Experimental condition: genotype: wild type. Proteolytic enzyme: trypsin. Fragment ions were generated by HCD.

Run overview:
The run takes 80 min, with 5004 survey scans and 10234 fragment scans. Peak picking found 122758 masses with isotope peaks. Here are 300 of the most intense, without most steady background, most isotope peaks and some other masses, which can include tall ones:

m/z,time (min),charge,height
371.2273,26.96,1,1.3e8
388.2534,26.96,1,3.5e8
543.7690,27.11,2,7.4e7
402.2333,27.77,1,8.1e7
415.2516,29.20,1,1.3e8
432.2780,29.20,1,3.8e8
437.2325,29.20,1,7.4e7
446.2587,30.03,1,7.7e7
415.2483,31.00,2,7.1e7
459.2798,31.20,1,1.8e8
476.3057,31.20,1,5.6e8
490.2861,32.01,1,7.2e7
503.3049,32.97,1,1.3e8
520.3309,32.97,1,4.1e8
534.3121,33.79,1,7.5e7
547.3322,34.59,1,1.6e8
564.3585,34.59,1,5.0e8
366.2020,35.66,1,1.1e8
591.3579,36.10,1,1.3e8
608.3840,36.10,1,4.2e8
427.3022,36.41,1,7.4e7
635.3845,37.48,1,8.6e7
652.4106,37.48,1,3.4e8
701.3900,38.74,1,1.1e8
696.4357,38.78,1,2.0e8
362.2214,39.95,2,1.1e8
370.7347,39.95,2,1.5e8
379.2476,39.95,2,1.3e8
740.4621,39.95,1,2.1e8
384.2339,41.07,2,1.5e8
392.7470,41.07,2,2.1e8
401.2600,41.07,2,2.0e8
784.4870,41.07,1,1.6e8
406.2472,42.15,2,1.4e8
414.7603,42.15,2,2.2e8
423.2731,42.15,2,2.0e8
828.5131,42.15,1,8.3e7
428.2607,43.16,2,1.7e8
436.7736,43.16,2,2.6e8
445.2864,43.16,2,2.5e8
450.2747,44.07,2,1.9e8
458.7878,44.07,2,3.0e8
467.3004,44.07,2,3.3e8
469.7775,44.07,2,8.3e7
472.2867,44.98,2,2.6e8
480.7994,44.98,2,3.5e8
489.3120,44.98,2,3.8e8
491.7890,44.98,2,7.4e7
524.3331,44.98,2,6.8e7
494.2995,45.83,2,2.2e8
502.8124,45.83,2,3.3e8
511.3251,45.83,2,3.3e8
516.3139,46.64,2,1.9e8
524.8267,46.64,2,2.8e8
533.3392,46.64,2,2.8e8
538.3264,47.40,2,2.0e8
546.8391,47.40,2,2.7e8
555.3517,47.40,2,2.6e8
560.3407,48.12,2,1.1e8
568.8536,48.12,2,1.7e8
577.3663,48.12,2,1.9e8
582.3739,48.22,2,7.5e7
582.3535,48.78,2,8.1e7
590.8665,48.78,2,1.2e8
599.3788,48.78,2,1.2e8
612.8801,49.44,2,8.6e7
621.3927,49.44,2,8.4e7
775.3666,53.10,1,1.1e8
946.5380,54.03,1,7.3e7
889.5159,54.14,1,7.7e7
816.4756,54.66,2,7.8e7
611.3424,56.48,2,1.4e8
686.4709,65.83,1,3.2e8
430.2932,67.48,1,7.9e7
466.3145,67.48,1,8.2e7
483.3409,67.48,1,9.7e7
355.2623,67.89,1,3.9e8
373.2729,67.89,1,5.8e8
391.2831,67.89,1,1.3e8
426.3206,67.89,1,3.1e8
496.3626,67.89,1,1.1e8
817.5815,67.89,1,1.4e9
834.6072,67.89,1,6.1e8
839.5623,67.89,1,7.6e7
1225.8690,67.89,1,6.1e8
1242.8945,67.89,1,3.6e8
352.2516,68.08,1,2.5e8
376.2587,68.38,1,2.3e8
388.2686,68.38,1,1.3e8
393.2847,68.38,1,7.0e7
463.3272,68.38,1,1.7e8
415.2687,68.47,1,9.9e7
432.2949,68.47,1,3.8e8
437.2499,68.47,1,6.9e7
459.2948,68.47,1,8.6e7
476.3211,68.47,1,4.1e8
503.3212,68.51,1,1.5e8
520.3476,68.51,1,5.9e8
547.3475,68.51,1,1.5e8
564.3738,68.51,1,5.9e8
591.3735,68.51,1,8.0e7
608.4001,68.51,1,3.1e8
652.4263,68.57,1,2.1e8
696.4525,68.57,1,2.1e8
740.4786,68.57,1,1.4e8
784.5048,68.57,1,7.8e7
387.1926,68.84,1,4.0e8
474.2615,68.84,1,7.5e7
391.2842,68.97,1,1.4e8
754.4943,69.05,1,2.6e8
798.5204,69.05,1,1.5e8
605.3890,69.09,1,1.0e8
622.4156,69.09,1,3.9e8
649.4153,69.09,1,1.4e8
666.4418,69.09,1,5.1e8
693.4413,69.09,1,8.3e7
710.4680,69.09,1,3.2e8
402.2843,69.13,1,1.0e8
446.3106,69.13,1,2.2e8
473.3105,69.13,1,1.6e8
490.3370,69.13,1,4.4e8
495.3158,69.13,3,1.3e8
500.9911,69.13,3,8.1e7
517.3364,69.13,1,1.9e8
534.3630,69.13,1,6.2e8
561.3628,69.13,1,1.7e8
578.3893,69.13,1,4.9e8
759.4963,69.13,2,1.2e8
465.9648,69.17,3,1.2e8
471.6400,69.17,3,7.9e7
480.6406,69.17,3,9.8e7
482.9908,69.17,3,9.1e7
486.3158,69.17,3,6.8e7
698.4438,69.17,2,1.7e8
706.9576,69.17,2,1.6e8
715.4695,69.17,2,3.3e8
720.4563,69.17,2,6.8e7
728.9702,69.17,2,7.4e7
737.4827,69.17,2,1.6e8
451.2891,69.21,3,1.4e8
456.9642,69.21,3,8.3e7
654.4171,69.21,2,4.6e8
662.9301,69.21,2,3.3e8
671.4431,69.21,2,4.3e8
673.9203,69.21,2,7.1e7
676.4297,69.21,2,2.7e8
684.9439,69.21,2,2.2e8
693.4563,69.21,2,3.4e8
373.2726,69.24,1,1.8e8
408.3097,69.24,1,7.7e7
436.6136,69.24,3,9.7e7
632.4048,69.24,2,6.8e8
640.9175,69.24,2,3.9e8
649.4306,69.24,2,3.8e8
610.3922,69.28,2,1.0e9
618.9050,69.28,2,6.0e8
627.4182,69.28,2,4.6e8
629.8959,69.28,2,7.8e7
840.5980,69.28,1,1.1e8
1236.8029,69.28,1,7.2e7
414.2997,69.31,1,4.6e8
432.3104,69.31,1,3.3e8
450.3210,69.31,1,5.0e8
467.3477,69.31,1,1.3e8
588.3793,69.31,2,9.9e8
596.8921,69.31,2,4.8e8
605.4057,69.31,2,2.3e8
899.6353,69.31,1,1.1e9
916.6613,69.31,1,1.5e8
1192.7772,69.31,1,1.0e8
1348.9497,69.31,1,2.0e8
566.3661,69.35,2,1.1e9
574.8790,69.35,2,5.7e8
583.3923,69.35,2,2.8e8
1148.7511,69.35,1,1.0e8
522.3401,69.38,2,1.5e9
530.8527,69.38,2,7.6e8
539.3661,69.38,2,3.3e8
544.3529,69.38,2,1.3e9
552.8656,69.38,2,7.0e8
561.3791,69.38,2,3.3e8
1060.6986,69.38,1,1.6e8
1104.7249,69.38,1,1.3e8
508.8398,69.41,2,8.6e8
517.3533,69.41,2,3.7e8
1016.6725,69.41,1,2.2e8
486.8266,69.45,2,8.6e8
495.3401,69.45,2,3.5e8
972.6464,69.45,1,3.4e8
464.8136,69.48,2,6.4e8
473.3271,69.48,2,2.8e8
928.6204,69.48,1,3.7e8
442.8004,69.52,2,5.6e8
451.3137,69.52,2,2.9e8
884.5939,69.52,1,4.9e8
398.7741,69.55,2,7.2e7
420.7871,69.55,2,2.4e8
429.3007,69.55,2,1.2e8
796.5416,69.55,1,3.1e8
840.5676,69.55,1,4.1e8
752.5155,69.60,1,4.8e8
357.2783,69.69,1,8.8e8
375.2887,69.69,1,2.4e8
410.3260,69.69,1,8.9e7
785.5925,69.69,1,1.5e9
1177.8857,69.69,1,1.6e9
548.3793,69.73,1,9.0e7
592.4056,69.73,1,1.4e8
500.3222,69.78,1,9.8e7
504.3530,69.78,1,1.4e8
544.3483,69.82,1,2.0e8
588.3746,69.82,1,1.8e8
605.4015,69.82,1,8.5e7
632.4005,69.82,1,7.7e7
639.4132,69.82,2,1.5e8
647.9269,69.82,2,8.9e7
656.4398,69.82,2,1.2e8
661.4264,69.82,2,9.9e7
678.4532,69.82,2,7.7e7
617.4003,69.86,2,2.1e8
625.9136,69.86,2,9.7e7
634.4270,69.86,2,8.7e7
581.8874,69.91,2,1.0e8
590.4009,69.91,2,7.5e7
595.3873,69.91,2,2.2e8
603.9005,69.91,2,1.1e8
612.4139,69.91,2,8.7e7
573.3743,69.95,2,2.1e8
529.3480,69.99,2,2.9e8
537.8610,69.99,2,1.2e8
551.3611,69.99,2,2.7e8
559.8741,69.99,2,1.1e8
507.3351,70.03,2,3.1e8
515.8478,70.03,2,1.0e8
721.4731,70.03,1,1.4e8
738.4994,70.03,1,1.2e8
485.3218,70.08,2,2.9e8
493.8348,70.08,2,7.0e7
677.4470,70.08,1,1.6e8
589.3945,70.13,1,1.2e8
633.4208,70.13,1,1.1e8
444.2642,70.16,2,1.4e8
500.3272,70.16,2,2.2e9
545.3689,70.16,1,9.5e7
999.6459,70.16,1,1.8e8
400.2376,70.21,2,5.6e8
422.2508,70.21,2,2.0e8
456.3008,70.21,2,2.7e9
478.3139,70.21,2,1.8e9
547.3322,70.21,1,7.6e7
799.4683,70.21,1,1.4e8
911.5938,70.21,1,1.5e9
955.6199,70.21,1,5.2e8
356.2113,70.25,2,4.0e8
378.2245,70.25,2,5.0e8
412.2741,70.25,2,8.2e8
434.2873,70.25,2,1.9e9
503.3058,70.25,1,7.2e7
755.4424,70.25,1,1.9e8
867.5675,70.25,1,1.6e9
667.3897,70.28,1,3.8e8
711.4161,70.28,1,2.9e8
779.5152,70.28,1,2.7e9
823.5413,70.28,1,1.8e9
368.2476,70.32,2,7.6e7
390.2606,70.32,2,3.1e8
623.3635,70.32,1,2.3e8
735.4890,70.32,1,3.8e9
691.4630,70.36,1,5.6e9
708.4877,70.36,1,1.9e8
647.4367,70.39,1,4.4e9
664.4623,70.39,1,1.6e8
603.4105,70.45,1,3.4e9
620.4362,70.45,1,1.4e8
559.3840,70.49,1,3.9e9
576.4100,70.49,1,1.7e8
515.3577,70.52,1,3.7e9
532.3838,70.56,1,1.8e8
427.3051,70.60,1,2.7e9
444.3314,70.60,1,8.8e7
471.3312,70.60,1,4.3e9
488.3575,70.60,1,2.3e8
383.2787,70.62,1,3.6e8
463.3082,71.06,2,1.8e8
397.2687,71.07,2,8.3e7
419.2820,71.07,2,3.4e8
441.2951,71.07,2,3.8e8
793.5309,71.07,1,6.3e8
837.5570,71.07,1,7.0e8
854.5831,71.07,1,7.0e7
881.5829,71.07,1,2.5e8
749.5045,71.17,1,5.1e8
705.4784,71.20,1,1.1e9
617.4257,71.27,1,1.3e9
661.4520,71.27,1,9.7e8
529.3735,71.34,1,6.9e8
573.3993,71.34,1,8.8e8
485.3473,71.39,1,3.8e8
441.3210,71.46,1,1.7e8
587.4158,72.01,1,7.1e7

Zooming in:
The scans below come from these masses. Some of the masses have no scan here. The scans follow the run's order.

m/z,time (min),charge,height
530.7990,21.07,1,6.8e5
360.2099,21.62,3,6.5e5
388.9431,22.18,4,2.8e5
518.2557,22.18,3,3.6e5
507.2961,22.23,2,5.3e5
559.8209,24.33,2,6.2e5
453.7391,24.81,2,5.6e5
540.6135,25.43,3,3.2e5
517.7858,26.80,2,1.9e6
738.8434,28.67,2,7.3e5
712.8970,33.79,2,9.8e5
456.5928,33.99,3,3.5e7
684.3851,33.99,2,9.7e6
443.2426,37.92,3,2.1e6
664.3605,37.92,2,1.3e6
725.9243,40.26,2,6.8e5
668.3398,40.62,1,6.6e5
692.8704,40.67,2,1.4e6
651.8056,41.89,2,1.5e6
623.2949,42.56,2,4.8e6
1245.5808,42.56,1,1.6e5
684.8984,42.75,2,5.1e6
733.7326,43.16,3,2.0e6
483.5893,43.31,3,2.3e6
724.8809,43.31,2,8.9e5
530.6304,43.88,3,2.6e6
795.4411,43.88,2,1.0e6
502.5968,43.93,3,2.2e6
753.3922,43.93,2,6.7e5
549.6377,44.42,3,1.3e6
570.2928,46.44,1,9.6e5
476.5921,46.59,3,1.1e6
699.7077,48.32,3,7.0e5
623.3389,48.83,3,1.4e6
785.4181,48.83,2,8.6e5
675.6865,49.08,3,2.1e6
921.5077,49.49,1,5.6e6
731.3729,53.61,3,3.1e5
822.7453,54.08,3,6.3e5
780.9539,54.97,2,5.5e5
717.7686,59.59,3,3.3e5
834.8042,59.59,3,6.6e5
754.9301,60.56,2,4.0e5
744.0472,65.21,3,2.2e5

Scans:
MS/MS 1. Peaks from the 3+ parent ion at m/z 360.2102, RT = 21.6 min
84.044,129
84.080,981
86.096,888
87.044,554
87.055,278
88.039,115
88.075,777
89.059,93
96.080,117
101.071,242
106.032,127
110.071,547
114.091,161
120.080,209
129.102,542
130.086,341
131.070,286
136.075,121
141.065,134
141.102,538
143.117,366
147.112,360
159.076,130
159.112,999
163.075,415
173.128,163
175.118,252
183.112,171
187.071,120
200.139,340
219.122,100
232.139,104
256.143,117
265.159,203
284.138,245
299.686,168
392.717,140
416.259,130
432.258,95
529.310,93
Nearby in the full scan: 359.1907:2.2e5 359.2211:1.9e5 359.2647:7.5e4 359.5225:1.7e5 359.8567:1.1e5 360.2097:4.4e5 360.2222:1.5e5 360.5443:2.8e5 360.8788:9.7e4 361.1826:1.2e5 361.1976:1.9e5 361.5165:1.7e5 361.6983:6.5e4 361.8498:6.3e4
Matched peaks:
84.080 K-NH3 immonium
86.096 L/I immonium
87.055 N immonium
110.071 H immonium
129.102 y1-H2O
130.086 y1-NH3
147.112 y1
265.159 y4++
432.258 y3
529.310 y4
Suggested sequence: KNIH[Carbamidomethyl]PWVK
ID confidence: very low
Alternatives: [Carbamidomethyl]-KNIHPWVK [very low]
The doubt is over which residue is modified.

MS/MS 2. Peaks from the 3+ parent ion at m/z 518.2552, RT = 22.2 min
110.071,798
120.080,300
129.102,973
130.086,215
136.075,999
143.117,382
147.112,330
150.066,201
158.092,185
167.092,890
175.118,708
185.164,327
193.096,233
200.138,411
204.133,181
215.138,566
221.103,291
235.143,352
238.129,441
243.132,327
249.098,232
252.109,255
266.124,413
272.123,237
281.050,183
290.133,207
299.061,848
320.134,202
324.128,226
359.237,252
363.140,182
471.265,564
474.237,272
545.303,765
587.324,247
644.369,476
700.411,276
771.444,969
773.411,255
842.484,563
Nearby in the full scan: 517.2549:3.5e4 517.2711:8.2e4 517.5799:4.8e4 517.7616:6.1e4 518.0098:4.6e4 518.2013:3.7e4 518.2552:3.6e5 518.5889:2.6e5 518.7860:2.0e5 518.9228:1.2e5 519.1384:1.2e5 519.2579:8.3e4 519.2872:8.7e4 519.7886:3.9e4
Matched peaks:
110.071 H immonium
136.075 Y immonium
158.092 y1-NH3
175.118 y1
235.143 a2
359.237 y3
545.303 y5
644.369 y6
773.411 y7
Suggested sequence: VYHNEHEVGEAIR
ID confidence: high

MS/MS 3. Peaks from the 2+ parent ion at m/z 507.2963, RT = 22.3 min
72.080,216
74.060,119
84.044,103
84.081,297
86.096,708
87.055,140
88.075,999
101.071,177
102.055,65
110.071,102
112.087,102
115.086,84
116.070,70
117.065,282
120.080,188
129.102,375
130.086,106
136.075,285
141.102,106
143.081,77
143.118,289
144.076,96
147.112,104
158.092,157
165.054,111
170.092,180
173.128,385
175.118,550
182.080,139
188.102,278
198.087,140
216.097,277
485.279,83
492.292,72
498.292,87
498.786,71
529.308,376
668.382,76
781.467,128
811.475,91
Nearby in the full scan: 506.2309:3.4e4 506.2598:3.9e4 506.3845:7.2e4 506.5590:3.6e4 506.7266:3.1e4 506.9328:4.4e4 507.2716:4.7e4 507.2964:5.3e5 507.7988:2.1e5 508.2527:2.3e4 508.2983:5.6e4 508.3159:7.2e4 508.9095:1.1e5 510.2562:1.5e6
Matched peaks:
86.096 L/I immonium
112.087 R-NH3 immonium
117.065 a1
158.092 y1-NH3
175.118 y1
188.102 a2
198.087 b2-H2O
216.097 b2
485.279 b4
498.292 precursor-H2O++
498.786 precursor-NH3++
529.308 y5
668.382 y6-NH3
781.467 y7-NH3
Suggested sequence: [Carbamidomethyl]-SALRPSGLR
ID confidence: low

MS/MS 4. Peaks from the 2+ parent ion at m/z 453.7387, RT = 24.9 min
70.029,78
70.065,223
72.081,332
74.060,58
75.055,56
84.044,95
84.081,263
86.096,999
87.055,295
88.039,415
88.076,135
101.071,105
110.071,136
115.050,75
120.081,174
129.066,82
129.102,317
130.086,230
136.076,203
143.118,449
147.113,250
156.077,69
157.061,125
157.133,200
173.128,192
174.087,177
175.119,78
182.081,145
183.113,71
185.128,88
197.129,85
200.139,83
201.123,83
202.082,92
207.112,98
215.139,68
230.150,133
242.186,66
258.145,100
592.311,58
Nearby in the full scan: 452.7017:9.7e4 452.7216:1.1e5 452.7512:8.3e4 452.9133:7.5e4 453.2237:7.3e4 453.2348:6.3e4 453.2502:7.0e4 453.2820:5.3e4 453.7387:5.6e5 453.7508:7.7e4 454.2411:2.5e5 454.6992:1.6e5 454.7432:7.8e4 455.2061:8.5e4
Matched peaks:
74.060 T immonium
84.081 K-NH3 immonium
86.096 L/I immonium
87.055 a1
129.102 y1-H2O
130.086 y1-NH3
147.113 y1
174.087 a2
202.082 b2
242.186 y2-H2O
592.311 y5
Suggested sequence: NSLC[Carbamidomethyl]TAIK
ID confidence: low

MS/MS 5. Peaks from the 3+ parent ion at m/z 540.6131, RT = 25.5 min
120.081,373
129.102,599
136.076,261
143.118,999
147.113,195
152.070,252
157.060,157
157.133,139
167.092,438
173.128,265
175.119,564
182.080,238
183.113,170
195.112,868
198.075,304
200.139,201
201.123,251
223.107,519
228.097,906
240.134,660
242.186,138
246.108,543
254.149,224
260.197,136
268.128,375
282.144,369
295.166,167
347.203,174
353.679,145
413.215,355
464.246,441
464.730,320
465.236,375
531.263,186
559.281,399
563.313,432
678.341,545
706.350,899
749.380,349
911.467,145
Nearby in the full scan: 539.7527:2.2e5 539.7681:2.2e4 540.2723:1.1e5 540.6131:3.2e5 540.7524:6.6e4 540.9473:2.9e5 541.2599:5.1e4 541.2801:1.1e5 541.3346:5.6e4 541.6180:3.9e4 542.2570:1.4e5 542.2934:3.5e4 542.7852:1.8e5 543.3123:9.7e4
Matched peaks:
143.118 a1
175.119 y1
464.246 y4
563.313 y5
678.341 y6
749.380 y7
Suggested sequence: [Carbamidomethyl]-LKEDTQVADVTTSR
ID confidence: very low
Alternatives: LKE[Carbamidomethyl]DTQVADVTTSR [very low]; LKED[Carbamidomethyl]TQVADVTTSR [very low]
The doubt is over which residue is modified.

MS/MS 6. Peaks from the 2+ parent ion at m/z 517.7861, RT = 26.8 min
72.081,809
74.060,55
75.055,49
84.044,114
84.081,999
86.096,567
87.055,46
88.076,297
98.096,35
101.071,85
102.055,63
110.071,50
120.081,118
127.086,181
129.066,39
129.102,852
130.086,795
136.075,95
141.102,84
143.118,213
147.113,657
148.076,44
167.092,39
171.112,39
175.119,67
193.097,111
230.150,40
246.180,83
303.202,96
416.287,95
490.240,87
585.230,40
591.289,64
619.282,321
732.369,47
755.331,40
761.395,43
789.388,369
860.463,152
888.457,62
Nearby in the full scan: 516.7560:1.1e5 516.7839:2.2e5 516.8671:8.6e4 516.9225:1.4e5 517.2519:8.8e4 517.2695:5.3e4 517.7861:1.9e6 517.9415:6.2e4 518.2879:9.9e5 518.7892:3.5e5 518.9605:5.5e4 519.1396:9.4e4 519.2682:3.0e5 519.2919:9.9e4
Matched peaks:
72.081 V immonium
84.044 E-H2O immonium
84.081 K-NH3 immonium
86.096 L/I immonium
102.055 E immonium
120.081 F immonium
129.102 y1-H2O
130.086 y1-NH3
143.118 LG-CO internal
147.113 y1
171.112 LG internal
246.180 y2
303.202 y3
416.287 y4
490.240 b3
591.289 a4
619.282 b4
732.369 b5
761.395 a6
789.388 b6
860.463 a7
888.457 b7
Suggested sequence: [Carbamidomethyl]-RFEELGVK
ID confidence: low
Alternatives: RFE[Carbamidomethyl]ELGVK [very low]
The doubt is over which residue is modified.

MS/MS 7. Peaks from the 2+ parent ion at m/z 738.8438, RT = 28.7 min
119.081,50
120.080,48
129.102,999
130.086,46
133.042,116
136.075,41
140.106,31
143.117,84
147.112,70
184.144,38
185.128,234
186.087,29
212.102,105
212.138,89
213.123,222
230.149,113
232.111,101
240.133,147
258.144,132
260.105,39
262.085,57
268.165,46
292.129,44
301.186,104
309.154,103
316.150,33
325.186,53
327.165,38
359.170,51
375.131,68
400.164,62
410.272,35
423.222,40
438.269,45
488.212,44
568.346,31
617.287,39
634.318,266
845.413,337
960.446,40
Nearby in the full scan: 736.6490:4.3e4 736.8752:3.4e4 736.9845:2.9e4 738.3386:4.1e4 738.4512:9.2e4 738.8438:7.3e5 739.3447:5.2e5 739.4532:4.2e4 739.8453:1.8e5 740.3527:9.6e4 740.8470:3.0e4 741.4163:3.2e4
Matched peaks:
120.080 F immonium
129.102 a1
130.086 y1-NH3
133.042 C(cam) immonium
147.112 y1
212.102 PN internal
230.149 a2
232.111 C[Carbamidomethyl]V-CO internal
240.133 b2-H2O
258.144 b2
260.105 C[Carbamidomethyl]V internal
262.085 TC[Carbamidomethyl] internal
309.154 PNP internal
359.170 PNF internal
375.131 C[Carbamidomethyl]VD internal
400.164 b3-H2O
423.222 y3
488.212 PNFE internal
617.287 y5-NH3
634.318 y5
845.413 y7
960.446 y8
Suggested sequence: [Carbamidomethyl]-VTC[Carbamidomethyl]VDPNPNFEK
ID confidence: moderate

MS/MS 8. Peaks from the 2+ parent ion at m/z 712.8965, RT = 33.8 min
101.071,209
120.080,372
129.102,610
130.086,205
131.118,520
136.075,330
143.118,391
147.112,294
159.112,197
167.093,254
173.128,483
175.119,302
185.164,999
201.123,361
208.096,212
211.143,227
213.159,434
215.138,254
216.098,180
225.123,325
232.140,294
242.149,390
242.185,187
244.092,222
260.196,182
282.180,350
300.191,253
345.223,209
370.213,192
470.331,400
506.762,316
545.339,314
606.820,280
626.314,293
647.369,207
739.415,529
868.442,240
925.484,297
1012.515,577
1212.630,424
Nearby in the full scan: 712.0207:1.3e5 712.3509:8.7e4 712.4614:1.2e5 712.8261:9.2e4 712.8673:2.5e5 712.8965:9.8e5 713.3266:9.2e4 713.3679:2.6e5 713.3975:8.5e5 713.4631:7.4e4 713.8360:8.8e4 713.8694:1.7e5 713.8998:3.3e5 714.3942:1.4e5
Matched peaks:
173.128 IS-CO internal
175.119 y1
185.164 a2
201.123 IS internal
213.159 b2
232.140 y2
282.180 b3-H2O
300.191 b3
345.223 y3
370.213 y6++
506.762 y9++
545.339 y5
606.820 y11++
739.415 y6
925.484 y8
1012.515 y9
1212.630 y11
Suggested sequence: VISLSGEH[Carbamidomethyl]SIIGR
ID confidence: moderate

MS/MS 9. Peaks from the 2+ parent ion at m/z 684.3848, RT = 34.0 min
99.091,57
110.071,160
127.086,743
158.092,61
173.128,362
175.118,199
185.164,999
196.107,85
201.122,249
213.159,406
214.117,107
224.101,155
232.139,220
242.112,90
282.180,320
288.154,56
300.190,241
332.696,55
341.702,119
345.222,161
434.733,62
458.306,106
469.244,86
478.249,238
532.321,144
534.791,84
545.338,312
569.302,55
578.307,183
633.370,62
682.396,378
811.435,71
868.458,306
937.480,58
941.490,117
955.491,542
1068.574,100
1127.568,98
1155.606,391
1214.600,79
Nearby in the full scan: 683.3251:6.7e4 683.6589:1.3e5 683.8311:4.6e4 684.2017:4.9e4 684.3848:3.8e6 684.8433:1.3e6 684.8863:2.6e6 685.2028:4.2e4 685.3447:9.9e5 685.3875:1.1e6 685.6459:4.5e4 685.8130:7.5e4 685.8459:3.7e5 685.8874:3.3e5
Matched peaks:
110.071 H immonium
158.092 y1-NH3
173.128 IS-CO internal
175.118 y1
185.164 a2
201.122 IS internal
213.159 b2
232.139 y2
282.180 b3-H2O
288.154 SLS internal
300.190 b3
332.696 y6-H2O++
341.702 y6++
345.222 y3
434.733 y8++
458.306 y4
469.244 y9-H2O++
478.249 y9++
534.791 y10++
545.338 y5
569.302 y11-H2O++
578.307 y11++
682.396 y6
811.435 y7
868.458 y8
937.480 y9-H2O
955.491 y9
1068.574 y10
1155.606 y11
Suggested sequence: VISLSGEHSIIGR
ID confidence: very high

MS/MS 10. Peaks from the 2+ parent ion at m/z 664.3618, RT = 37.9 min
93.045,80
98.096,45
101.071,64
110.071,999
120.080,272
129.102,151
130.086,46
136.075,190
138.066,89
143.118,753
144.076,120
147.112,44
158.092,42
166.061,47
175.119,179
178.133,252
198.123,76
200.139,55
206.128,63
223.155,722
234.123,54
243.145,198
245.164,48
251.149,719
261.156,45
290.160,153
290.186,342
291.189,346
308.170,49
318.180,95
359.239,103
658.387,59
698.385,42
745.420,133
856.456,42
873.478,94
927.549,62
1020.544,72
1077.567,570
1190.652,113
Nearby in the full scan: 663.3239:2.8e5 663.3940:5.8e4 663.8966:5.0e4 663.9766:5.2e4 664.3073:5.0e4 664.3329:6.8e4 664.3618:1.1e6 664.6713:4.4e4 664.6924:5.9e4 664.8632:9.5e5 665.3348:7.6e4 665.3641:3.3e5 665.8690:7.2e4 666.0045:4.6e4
Matched peaks:
101.071 Q immonium
110.071 H immonium
120.080 F immonium
158.092 y1-NH3
175.119 y1
223.155 a2
251.149 b2
290.160 b3-H2O
308.170 b3
318.180 LGF internal
359.239 y3
658.387 y6
745.420 y7
856.456 y8-NH3
873.478 y8
1020.544 y9
1077.567 y10
1190.652 y11
Suggested sequence: HLGFQSAVEALR
ID confidence: very high

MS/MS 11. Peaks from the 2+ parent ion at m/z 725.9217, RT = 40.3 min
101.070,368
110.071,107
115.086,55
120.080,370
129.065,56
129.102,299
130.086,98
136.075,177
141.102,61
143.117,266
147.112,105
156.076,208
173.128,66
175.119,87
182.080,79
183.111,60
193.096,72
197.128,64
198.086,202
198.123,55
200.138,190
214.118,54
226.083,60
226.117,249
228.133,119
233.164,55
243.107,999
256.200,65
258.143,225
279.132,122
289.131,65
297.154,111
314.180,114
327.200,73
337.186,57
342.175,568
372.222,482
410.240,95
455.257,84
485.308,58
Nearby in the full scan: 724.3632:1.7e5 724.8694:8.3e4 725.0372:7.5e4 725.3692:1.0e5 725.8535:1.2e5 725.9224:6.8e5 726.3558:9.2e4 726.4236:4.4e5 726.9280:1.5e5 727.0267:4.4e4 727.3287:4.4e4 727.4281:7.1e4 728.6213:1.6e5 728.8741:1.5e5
Matched peaks:
101.070 a1
129.065 b1
129.102 y1-H2O
130.086 y1-NH3
147.112 y1
198.123 PQ-CO internal
214.118 NV internal
226.083 b2-NH3
226.117 PQ internal
243.107 b2
258.143 y2-NH3
314.180 a3
327.200 NVI internal
342.175 b3
372.222 y3
410.240 AQIP internal
455.257 b4
485.308 y4
Suggested sequence: [Carbamidomethyl]-ANVIAAGLAQIPQK
ID confidence: high

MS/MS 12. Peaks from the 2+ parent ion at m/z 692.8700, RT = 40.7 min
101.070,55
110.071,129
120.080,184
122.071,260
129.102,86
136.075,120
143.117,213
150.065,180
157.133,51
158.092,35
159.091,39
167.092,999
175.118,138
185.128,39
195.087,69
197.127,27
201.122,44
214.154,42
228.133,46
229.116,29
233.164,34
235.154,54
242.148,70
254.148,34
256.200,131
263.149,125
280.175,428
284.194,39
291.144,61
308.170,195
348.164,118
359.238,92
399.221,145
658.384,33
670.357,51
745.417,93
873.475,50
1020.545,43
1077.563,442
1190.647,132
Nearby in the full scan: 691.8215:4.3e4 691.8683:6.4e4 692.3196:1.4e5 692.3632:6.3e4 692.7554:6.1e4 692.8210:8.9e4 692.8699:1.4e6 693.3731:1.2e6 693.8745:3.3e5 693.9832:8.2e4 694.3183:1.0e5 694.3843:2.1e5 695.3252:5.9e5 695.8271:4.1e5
Against scan 10, this peptide measures about 57.02 Da heavier. Recurring here: that scan's y1, y3, y6, y7, y8, y9, y10 and y11. Shifted by that mass: scan 10's b2 to 308.170.
Matched peaks:
101.070 Q immonium
110.071 H immonium
120.080 F immonium
157.133 AL-CO internal
158.092 y1-NH3
167.092 a1
175.118 y1
185.128 AL internal
195.087 b1
201.122 VE-CO internal
229.116 VE internal
280.175 a2
308.170 b2
359.238 y3
658.384 y6
745.417 y7
873.475 y8
1020.545 y9
1077.563 y10
1190.647 y11
Suggested sequence: [Carbamidomethyl]-HLGFQSAVEALR
ID confidence: low
Alternatives: H[Carbamidomethyl]LGFQSAVEALR [low]
The doubt is over which residue is modified.

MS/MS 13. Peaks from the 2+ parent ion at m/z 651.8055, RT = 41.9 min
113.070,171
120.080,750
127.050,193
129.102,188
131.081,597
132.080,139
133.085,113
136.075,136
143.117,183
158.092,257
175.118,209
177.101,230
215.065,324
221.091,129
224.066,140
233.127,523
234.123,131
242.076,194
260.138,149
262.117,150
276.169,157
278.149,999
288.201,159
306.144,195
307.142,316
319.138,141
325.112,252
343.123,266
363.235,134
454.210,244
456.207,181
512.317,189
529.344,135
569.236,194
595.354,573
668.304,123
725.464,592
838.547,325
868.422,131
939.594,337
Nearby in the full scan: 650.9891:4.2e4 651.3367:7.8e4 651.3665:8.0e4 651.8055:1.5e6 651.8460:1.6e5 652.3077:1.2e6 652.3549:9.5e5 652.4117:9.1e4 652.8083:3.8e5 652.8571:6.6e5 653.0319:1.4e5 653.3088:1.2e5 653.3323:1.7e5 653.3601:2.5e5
Matched peaks:
120.080 F immonium
129.102 y1-H2O
131.081 a1
278.149 a2
306.144 b2
307.142 y2
454.210 y3
569.236 y4
668.304 y5
868.422 y7
Suggested sequence: [Carbamidomethyl]-TFESLVDFC[Carbamidomethyl]K
ID confidence: moderate

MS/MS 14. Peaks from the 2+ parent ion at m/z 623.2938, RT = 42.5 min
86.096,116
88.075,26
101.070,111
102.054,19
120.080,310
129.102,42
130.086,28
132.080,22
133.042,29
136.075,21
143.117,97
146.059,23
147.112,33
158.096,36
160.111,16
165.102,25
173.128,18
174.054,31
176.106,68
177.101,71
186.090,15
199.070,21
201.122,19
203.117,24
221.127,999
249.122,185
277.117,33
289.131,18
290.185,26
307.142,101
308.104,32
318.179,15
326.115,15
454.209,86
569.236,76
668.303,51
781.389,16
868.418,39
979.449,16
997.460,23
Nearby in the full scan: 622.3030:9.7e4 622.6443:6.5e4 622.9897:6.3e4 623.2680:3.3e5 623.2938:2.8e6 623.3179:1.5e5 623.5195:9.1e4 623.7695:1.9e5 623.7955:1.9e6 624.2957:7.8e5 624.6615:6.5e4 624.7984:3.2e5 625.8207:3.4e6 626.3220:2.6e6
Matched peaks:
86.096 L/I immonium
102.054 E immonium
120.080 F immonium
129.102 y1-H2O
130.086 y1-NH3
133.042 C(cam) immonium
147.112 y1
173.128 SL-CO internal
201.122 SL internal
221.127 a2
249.122 b2
277.117 FE internal
289.131 y2-H2O
307.142 y2
308.104 FC[Carbamidomethyl] internal
454.209 y3
569.236 y4
668.303 y5
781.389 y6
868.418 y7
979.449 y8-H2O
997.460 y8
Suggested sequence: TFESLVDFC[Carbamidomethyl]K
ID confidence: very high

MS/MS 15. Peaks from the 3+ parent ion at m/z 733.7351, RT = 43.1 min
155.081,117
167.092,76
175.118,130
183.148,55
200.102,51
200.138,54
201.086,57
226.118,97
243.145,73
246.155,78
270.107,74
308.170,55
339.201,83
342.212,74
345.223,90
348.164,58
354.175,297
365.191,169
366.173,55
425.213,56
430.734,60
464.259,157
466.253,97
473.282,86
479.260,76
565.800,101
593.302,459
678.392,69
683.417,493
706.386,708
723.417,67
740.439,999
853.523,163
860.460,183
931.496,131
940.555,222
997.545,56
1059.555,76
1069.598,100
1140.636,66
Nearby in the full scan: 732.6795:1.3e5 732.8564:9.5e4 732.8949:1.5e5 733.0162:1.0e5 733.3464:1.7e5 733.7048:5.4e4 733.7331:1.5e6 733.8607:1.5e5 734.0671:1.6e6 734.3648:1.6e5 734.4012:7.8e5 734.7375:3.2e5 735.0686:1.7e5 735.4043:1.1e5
Matched peaks:
155.081 PG internal
175.118 y1
200.102 AQ internal
200.138 a2
201.086 AE internal
226.118 PGA internal
246.155 y2
339.201 PLQ internal
342.212 y6++
345.223 y3
348.164 HVE-H2O internal
354.175 PGAQ internal
365.191 b3
366.173 HVE internal
425.213 PGAQA internal
430.734 b8++
464.259 b4
466.253 b9++
473.282 y4
479.260 IHVE internal
565.800 b11++
593.302 b5
678.392 a6
683.417 y6
706.386 b6
723.417 y7-NH3
740.439 y7
853.523 y8
860.460 b8
931.496 b9
940.555 y9
1059.555 b10
1069.598 y10
1140.636 y11
Suggested sequence: [Carbamidomethyl]-GIHVEIPGAQAESLGPLQVAR
ID confidence: moderate

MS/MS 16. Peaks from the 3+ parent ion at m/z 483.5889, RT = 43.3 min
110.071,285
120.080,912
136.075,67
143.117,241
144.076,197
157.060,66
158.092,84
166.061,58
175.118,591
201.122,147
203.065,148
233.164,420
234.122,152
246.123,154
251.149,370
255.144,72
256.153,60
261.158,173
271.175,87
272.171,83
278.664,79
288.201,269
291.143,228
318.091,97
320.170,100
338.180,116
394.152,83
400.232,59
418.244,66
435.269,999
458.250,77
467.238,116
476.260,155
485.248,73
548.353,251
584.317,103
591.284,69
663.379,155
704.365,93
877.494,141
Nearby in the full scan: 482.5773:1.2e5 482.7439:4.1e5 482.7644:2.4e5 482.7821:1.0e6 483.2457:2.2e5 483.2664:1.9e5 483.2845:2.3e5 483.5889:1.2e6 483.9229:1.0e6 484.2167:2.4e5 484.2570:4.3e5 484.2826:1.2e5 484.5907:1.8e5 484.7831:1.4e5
Matched peaks:
110.071 H immonium
120.080 F immonium
158.092 y1-NH3
175.118 y1
203.065 SD internal
233.164 IF-CO internal
234.122 b4-H2O++
251.149 b2
261.158 IF internal
271.175 y2-NH3
288.201 y2
318.091 SDD internal
320.170 b3-H2O
338.180 b3
418.244 y3-NH3
435.269 y3
467.238 b4-H2O
485.248 b4
548.353 y4
584.317 b5
663.379 y5
Suggested sequence: LHSFVSDDIFLR
ID confidence: very high

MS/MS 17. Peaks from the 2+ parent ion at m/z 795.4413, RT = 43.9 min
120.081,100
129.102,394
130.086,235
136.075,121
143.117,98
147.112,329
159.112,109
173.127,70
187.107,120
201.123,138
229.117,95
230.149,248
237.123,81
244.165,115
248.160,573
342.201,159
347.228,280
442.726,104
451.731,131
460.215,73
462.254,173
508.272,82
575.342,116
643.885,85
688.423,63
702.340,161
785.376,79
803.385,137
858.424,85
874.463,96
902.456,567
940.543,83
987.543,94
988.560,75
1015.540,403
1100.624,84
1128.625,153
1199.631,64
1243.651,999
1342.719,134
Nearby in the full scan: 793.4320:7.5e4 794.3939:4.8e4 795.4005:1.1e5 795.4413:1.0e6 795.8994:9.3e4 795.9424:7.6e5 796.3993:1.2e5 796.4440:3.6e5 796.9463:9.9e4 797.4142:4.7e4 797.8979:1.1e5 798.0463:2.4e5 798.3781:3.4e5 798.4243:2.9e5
Matched peaks:
129.102 y1-H2O
130.086 y1-NH3
147.112 y1
173.127 TV-CO internal
201.123 TV internal
229.117 LD internal
230.149 y2-H2O
248.160 y2
342.201 ILD internal
347.228 y3
442.726 b8-H2O++
451.731 b8++
460.215 b4
462.254 y4
508.272 b9++
575.342 y5
643.885 y11++
688.423 y6
702.340 b6
785.376 b7-H2O
803.385 b7
874.463 a8
902.456 b8
987.543 a9
1015.540 b9
1100.624 a10
1128.625 b10
1243.651 b11
1342.719 b12
Suggested sequence: TSDRLETVILDVTK
ID confidence: very high

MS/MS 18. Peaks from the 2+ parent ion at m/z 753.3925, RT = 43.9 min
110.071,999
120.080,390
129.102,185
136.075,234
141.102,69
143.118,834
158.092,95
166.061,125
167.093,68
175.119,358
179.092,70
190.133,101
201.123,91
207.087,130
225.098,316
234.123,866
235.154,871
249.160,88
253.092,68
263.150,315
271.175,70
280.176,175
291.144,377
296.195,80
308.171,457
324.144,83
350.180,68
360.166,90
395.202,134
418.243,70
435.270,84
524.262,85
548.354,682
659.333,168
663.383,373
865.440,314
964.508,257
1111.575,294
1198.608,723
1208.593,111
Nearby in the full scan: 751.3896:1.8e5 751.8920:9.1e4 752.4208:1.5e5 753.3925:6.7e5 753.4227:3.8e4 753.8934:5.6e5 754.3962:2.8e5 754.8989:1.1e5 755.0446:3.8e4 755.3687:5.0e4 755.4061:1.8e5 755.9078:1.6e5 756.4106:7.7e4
Matched peaks:
110.071 H immonium
120.080 F immonium
143.118 a1
158.092 y1-NH3
175.119 y1
207.087 HS-H2O internal
225.098 HS internal
271.175 y2-NH3
280.176 a2
308.171 b2
395.202 b3
418.243 y3-NH3
435.270 y3
524.262 b4-H2O
548.354 y4
659.333 y11-H2O++
663.383 y5
865.440 y7
964.508 y8
1111.575 y9
1198.608 y10
Suggested sequence: [Carbamidomethyl]-LHSFVSDDIFLR
ID confidence: low
Alternatives: LH[Carbamidomethyl]SFVSDDIFLR [very low]
The doubt is over which residue is modified.

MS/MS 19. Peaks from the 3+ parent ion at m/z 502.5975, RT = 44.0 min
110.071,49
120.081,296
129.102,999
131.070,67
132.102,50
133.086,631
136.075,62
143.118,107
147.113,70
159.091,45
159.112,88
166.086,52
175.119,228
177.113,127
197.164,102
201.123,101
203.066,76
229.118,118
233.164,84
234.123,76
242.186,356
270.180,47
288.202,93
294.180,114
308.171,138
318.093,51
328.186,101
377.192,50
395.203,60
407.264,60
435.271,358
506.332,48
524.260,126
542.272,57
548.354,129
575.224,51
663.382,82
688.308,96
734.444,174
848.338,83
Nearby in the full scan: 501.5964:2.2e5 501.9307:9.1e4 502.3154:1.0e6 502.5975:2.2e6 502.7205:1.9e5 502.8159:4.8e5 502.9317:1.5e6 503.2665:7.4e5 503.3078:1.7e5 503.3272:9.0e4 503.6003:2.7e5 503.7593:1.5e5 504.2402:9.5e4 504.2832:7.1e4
Relative to scan 16, this peptide measures about 57.03 Da heavier. Recurring here: scan 16's y1, y2, y3, y4 and y5. Moved by the same mass: scan 16's b2 to 308.171, b3 to 395.203, b4 to 542.272.
Matched peaks:
110.071 H immonium
120.081 F immonium
143.118 a1
175.119 y1
288.202 y2
308.171 b2
318.093 SDD internal
377.192 b3-H2O
395.203 b3
435.271 y3
524.260 b4-H2O
542.272 b4
548.354 y4
663.382 y5
Suggested sequence: [Carbamidomethyl]-LHSFVSDDIFLR
ID confidence: moderate
Alternatives: LH[Carbamidomethyl]SFVSDDIFLR [very low]
The doubt is over which residue is modified.

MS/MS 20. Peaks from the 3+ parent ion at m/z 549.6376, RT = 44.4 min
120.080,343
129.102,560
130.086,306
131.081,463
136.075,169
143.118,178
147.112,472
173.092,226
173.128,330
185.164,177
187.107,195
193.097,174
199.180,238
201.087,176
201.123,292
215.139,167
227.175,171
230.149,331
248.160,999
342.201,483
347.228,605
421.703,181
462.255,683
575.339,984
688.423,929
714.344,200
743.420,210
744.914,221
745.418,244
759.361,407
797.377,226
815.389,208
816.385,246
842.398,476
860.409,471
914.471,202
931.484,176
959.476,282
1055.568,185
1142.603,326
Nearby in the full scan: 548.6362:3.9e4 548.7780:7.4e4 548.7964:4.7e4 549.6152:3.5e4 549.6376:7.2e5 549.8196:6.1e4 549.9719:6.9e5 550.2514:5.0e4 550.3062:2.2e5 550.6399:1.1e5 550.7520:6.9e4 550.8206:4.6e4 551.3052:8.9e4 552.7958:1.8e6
Compared with scan 17, this peptide measures about 57.02 Da heavier. Recurring here: that scan's y1, y2, y3, y4, y5 and y6. Moved by the same mass: that scan's b6 to 759.361, b7 to 860.409, b8 to 959.476.
Matched peaks:
129.102 y1-H2O
130.086 y1-NH3
131.081 a1
147.112 y1
173.128 TV-CO internal
199.180 IL-CO internal
201.123 TV internal
227.175 IL internal
230.149 y2-H2O
248.160 y2
342.201 ILD internal
347.228 y3
421.703 b7-H2O++
462.255 y4
575.339 y5
688.423 y6
744.914 y13++
745.418 y13++ isotope
759.361 b6
842.398 b7-H2O
860.409 b7
931.484 a8
959.476 b8
Suggested sequence: [Carbamidomethyl]-TSDRLETVILDVTK
ID confidence: high

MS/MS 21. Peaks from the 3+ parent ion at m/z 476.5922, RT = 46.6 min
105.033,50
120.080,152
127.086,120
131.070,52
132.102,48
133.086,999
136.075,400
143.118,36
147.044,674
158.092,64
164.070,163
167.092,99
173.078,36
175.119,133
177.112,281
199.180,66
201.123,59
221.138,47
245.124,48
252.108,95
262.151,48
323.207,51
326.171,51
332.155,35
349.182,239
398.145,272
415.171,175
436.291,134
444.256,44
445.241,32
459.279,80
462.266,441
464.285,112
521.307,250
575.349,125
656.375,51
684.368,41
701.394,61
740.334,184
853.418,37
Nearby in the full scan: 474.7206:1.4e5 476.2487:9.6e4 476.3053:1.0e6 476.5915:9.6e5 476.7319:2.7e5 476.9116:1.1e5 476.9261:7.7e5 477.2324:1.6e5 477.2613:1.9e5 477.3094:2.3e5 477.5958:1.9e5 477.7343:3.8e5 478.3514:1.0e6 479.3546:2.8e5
Matched peaks:
136.075 Y immonium
158.092 y1-NH3
167.092 a1
175.119 y1
245.124 y2-NH3
252.108 b2
262.151 y2
326.171 PID internal
332.155 y3-NH3
349.182 y3
415.171 b3
444.256 y4-H2O
445.241 y4-NH3
462.266 y4
575.349 y5
740.334 b6
853.418 b7
Suggested sequence: [Carbamidomethyl]-HGYPIDLLLSSR
ID confidence: low
Alternatives: H[Carbamidomethyl]GYPIDLLLSSR [very low]
The doubt is over which residue is modified.

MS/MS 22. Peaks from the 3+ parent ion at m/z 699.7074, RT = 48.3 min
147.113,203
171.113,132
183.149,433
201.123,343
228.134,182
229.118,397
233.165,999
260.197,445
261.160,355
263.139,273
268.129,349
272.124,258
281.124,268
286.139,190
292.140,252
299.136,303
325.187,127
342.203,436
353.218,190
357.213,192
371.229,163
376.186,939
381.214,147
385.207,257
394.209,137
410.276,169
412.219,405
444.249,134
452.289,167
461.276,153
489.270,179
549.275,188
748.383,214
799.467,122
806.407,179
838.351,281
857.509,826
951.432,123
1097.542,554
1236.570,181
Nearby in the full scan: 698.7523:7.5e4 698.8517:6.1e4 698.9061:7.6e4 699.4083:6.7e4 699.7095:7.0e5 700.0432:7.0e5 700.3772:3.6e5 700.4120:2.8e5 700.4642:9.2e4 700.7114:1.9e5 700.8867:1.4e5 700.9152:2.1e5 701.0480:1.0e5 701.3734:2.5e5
Matched peaks:
147.113 y1
171.113 AV internal
201.123 SL internal
229.118 ID internal
233.165 a2
260.197 y2
261.160 b2
268.129 y4++
286.139 PTS internal
292.140 PH[Carbamidomethyl] internal
342.203 IDL internal
357.213 y3-H2O
376.186 b3
461.276 a4
489.270 b4
549.275 y9++
748.383 y13++
806.407 y7
1097.542 y9
Suggested sequence: FIDLLPTSLPH[Carbamidomethyl]AVTC[Carbamidomethyl]DIK
ID confidence: moderate

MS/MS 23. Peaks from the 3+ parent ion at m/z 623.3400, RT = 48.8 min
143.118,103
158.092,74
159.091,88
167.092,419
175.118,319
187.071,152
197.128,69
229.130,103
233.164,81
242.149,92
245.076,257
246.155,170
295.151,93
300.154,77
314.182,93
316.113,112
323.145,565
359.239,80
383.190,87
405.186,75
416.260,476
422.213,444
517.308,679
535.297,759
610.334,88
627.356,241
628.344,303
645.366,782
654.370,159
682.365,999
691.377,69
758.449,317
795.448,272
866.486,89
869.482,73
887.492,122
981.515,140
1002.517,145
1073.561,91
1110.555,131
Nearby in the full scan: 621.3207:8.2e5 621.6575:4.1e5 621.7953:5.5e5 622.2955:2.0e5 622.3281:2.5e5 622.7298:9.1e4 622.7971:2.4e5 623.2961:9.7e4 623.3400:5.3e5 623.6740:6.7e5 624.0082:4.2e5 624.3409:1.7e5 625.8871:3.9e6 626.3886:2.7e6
Matched peaks:
158.092 y1-NH3
167.092 a1
175.118 y1
187.071 AD internal
229.130 y2-NH3
242.149 IQ internal
245.076 DE internal
246.155 y2
295.151 a2
300.154 IAD internal
314.182 y6-H2O++
316.113 ADE internal
323.145 b2
359.239 y3
405.186 b3-NH3
416.260 y4
422.213 b3
517.308 y5
535.297 b4
627.356 y6-H2O
628.344 y6-NH3
645.366 y6
654.370 a5
682.365 b5
758.449 y7
795.448 b6
866.486 b7
869.482 y8-H2O
887.492 y8
981.515 b8
1002.517 y9
1073.561 y10
1110.555 b9
Suggested sequence: [Carbamidomethyl]-HQVLFIADEIQTGLAR
ID confidence: moderate
Alternatives: H[Carbamidomethyl]QVLFIADEIQTGLAR [very low]
The doubt is over which residue is modified.

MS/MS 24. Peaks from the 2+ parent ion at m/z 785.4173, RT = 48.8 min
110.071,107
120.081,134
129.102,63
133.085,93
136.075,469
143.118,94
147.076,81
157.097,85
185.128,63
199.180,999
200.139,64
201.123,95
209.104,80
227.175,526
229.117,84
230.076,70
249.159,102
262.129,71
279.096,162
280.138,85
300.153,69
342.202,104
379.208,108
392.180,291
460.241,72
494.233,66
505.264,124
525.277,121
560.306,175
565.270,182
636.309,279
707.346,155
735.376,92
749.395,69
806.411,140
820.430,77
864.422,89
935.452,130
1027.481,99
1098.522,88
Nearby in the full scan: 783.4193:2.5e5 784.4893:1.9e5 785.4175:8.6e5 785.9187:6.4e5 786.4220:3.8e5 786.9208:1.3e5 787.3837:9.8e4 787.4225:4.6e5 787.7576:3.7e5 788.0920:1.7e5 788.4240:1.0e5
Matched peaks:
110.071 H immonium
129.102 VG-CO internal
136.075 Y immonium
147.076 y2
157.097 VG internal
185.128 LA internal
199.180 a2
201.123 DL-CO internal
209.104 HA internal
227.175 b2
229.117 DL internal
279.096 YD internal
280.138 HAA internal
300.153 DLA internal
379.208 QLH internal
392.180 LYD internal
494.233 DQLH internal
505.264 b4
525.277 y6
749.395 y8-NH3
864.422 y9-NH3
935.452 y10-NH3
Suggested sequence: LLYDLADQLHAAVGA
ID confidence: moderate

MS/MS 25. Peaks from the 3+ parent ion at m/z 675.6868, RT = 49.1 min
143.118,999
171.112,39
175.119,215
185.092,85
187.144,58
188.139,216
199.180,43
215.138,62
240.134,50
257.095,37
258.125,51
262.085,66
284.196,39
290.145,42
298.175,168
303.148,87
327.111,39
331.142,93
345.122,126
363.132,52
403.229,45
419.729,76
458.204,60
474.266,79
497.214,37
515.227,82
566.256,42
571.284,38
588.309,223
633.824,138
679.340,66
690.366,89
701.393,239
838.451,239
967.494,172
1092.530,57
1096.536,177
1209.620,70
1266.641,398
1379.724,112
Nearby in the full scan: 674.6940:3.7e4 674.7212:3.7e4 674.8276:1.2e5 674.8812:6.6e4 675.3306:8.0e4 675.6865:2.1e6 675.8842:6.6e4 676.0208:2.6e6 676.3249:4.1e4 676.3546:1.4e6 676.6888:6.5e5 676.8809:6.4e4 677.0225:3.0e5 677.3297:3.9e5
Matched peaks:
143.118 a1
171.112 b1
175.119 y1
187.144 TL-CO internal
215.138 TL internal
262.085 C[Carbamidomethyl]T internal
284.196 LIG internal
290.145 y2
303.148 a2
331.142 b2
345.122 C[Carbamidomethyl]TT-H2O internal
363.132 C[Carbamidomethyl]TT internal
403.229 y3
419.729 y7++
474.266 y4
515.227 b4-H2O
571.284 y5-NH3
588.309 y5
633.824 y11++
690.366 y12++
701.393 y6
838.451 y7
967.494 y8
1096.536 y9
1209.620 y10
1266.641 y11
1379.724 y12
Suggested sequence: [Carbamidomethyl]-IC[Carbamidomethyl]TTLIGLEEHLNALDR
ID confidence: high

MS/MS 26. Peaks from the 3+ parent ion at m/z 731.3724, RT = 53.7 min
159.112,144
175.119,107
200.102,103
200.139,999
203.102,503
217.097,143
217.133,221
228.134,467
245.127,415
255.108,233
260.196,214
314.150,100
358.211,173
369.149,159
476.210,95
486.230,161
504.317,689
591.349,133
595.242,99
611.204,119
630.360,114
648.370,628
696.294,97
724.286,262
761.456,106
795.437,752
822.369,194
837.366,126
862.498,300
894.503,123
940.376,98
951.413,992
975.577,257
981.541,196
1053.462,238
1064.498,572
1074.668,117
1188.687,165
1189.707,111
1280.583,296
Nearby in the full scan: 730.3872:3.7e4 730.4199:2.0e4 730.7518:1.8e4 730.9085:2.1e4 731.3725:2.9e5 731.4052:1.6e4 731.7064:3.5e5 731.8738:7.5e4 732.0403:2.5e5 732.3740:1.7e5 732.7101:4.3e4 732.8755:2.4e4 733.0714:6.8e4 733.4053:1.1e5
Matched peaks:
200.139 a2
217.133 PF-CO internal
228.134 b2
245.127 PF internal
260.196 y2
358.211 PFL internal
476.210 b9++
504.317 y4
591.349 y5
630.360 y6-H2O
648.370 y6
795.437 y7
822.369 b8
894.503 y8
951.413 b9
981.541 y9
1064.498 b10
1280.583 b12-H2O
Suggested sequence: [Carbamidomethyl]-AVIGDHGDEIFSVFGSPFLK
ID confidence: moderate

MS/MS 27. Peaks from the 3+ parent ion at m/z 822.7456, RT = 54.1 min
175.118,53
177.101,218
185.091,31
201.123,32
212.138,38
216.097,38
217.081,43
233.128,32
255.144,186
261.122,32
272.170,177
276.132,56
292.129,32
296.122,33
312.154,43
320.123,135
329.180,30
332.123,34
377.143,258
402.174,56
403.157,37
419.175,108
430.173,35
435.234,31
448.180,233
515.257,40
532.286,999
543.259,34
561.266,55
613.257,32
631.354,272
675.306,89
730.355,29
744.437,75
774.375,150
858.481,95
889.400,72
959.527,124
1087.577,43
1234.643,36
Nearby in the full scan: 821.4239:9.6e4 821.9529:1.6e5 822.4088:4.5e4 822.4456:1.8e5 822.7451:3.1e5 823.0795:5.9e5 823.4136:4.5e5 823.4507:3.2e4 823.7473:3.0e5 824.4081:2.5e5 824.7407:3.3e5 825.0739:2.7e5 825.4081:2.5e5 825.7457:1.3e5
Matched peaks: -
Suggested sequence: none found

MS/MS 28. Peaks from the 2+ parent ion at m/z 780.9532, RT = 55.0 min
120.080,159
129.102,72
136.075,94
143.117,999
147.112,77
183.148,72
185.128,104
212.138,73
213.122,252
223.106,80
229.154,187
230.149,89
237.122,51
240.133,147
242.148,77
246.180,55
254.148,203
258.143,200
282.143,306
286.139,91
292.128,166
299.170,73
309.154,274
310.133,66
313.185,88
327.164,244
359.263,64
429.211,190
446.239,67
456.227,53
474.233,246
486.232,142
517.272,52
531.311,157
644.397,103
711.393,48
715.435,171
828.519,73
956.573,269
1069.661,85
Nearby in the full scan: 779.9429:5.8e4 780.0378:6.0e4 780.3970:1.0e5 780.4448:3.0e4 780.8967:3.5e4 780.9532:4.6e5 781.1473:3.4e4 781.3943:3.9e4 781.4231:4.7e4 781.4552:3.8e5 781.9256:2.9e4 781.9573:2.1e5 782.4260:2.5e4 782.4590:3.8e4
Matched peaks:
120.080 F immonium
129.102 y1-H2O
143.117 a1
147.112 y1
185.128 AI internal
229.154 y2-NH3
230.149 a2
240.133 b2-H2O
242.148 IGA internal
246.180 y2
258.143 b2
286.139 IGD internal
313.185 GAIA internal
327.164 b3-H2O
359.263 y3
474.233 b4-H2O
531.311 y5
644.397 y6
715.435 y7
828.519 y8
956.573 y10
1069.661 y11
Suggested sequence: [Carbamidomethyl]-LSSFIGAIAIGDLVK
ID confidence: moderate

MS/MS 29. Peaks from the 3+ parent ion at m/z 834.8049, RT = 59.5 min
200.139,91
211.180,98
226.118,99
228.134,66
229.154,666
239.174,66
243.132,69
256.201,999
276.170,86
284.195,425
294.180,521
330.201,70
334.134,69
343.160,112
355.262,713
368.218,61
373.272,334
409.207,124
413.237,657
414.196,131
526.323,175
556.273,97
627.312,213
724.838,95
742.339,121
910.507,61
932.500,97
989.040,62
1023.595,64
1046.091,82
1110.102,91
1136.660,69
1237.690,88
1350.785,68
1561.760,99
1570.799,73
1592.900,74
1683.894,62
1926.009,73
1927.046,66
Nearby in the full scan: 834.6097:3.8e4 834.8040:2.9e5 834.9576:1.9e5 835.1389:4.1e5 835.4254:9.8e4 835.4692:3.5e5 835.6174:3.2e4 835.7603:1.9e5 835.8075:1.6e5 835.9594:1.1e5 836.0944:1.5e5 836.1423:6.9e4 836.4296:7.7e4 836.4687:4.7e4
Matched peaks:
243.132 LE internal
256.201 a2
276.170 y2-H2O
284.195 b2
294.180 y2
409.207 y3
413.237 b3
526.323 b4
556.273 y4
627.312 y5
742.339 y6
932.500 y17++
989.040 y18++
1110.102 y20++
Suggested sequence: [Carbamidomethyl]-ILELLTVTRPNAVALVDAFDFK
ID confidence: low

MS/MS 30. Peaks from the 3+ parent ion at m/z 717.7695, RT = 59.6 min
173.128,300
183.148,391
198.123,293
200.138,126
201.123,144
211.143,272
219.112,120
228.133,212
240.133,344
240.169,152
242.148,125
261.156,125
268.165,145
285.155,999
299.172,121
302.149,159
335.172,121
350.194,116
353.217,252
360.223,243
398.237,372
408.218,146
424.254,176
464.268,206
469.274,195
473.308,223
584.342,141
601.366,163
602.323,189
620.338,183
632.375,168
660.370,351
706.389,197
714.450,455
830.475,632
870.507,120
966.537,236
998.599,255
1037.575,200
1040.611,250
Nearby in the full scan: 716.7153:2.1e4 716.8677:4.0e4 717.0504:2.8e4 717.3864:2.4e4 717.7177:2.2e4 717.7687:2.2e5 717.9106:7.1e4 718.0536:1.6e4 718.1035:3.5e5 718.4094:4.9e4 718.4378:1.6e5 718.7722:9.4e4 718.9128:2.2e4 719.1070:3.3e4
Matched peaks:
240.169 a2
268.165 b2
285.155 IGN internal
360.223 y3
398.237 IIGN internal
469.274 NILQ internal
473.308 y4
584.342 y5-NH3
601.366 y5
602.323 b6-H2O
620.338 b6
714.450 y6
830.475 b8
998.599 y9
1040.611 b10
Suggested sequence: [Carbamidomethyl]-LPPGPTPLPIIGNILQINVK
ID confidence: very low

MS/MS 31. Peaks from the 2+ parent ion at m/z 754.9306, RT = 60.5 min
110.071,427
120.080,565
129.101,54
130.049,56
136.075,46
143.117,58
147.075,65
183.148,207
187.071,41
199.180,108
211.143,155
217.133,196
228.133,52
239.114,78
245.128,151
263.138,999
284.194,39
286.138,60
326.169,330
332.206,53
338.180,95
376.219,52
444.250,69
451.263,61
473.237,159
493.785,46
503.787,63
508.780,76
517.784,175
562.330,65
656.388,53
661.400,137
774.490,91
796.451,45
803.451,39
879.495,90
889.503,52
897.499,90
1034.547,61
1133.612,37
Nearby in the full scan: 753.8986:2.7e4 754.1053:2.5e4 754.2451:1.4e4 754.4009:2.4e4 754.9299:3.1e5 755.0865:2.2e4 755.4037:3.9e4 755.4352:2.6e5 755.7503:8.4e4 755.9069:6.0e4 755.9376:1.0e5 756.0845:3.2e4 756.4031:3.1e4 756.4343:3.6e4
Matched peaks:
110.071 H immonium
120.080 F immonium
183.148 PL-CO internal
211.143 PL internal
217.133 a2
239.114 TH internal
245.128 b2
263.138 y2
326.169 PLD internal
338.180 THV internal
376.219 y3
451.263 ITHV internal
473.237 b4
508.780 b9-H2O++
517.784 b9++
562.330 PLITH internal
661.400 PLITHV internal
796.451 b7
879.495 b8-H2O
897.499 b8
1034.547 b9
1133.612 b10
Suggested sequence: FPLDPLITHVLPF
ID confidence: very high

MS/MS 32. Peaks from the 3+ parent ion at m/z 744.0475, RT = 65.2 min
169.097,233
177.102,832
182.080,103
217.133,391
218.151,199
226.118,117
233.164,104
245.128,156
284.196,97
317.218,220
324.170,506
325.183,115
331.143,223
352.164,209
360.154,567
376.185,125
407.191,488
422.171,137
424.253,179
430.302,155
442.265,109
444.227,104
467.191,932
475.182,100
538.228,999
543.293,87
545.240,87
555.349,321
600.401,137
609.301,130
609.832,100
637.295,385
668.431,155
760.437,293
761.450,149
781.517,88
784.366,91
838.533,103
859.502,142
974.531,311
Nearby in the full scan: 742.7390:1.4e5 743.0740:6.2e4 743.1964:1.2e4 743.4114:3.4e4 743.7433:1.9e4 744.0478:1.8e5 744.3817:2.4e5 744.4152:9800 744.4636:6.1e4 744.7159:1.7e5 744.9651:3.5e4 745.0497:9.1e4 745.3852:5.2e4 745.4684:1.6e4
Matched peaks:
177.102 a1
217.133 PF-CO internal
218.151 y2
245.128 PF internal
284.196 GLI internal
317.218 y3
324.170 a2
331.143 C[Carbamidomethyl]GL internal
352.164 b2
360.154 DPF internal
376.185 FLD internal
430.302 y4
444.227 C[Carbamidomethyl]GLI internal
467.191 b3
475.182 DPFD internal
538.228 b4
600.401 y6
609.301 a5
609.832 y11++
637.295 b5
760.437 y7
784.366 b6
859.502 y8
974.531 y9
Suggested sequence: [Carbamidomethyl]-FFDAVFLDPFDVC[Carbamidomethyl]GLIVAK
ID confidence: moderate

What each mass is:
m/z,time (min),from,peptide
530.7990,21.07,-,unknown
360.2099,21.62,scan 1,KNIH[Carbamidomethyl]PWVK (only a guess)
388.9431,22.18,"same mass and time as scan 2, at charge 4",VYHNEHEVGEAIR
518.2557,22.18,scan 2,VYHNEHEVGEAIR
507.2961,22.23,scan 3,[Carbamidomethyl]-SALRPSGLR (only a guess)
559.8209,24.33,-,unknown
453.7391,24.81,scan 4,NSLC[Carbamidomethyl]TAIK (uncertain)
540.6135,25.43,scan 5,[Carbamidomethyl]-LKEDTQVADVTTSR (only a guess)
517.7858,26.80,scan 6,[Carbamidomethyl]-RFEELGVK (uncertain)
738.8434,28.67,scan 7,[Carbamidomethyl]-VTC[Carbamidomethyl]VDPNPNFEK (uncertain)
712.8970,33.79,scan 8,VISLSGEH[Carbamidomethyl]SIIGR (uncertain)
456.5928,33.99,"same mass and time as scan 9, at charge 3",VISLSGEHSIIGR
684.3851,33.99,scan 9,VISLSGEHSIIGR
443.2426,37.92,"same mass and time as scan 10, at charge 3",HLGFQSAVEALR
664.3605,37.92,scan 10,HLGFQSAVEALR
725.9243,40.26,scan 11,[Carbamidomethyl]-ANVIAAGLAQIPQK
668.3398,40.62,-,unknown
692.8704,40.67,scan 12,[Carbamidomethyl]-HLGFQSAVEALR (site uncertain)
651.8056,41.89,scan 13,[Carbamidomethyl]-TFESLVDFC[Carbamidomethyl]K (uncertain)
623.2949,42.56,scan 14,TFESLVDFC[Carbamidomethyl]K
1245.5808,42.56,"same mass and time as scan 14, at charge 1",TFESLVDFC[Carbamidomethyl]K
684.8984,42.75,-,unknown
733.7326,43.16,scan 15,[Carbamidomethyl]-GIHVEIPGAQAESLGPLQVAR (uncertain)
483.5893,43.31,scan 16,LHSFVSDDIFLR
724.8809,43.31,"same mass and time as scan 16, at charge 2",LHSFVSDDIFLR
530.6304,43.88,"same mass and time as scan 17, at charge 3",TSDRLETVILDVTK
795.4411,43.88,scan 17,TSDRLETVILDVTK
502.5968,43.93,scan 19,[Carbamidomethyl]-LHSFVSDDIFLR (uncertain)
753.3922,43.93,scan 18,[Carbamidomethyl]-LHSFVSDDIFLR (only a guess)
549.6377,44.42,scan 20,[Carbamidomethyl]-TSDRLETVILDVTK
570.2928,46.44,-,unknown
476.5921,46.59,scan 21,[Carbamidomethyl]-HGYPIDLLLSSR (uncertain)
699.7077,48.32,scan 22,FIDLLPTSLPH[Carbamidomethyl]AVTC[Carbamidomethyl]DIK (uncertain)
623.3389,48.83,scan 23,[Carbamidomethyl]-HQVLFIADEIQTGLAR (uncertain)
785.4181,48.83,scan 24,LLYDLADQLHAAVGA (uncertain)
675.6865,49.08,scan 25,[Carbamidomethyl]-IC[Carbamidomethyl]TTLIGLEEHLNALDR
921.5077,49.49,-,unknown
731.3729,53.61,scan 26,[Carbamidomethyl]-AVIGDHGDEIFSVFGSPFLK (uncertain)
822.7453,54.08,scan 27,unknown
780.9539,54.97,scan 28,[Carbamidomethyl]-LSSFIGAIAIGDLVK (uncertain)
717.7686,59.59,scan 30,[Carbamidomethyl]-LPPGPTPLPIIGNILQINVK (only a guess)
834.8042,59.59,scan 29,[Carbamidomethyl]-ILELLTVTRPNAVALVDAFDFK (only a guess)
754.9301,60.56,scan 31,FPLDPLITHVLPF
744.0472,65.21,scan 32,[Carbamidomethyl]-FFDAVFLDPFDVC[Carbamidomethyl]GLIVAK (uncertain)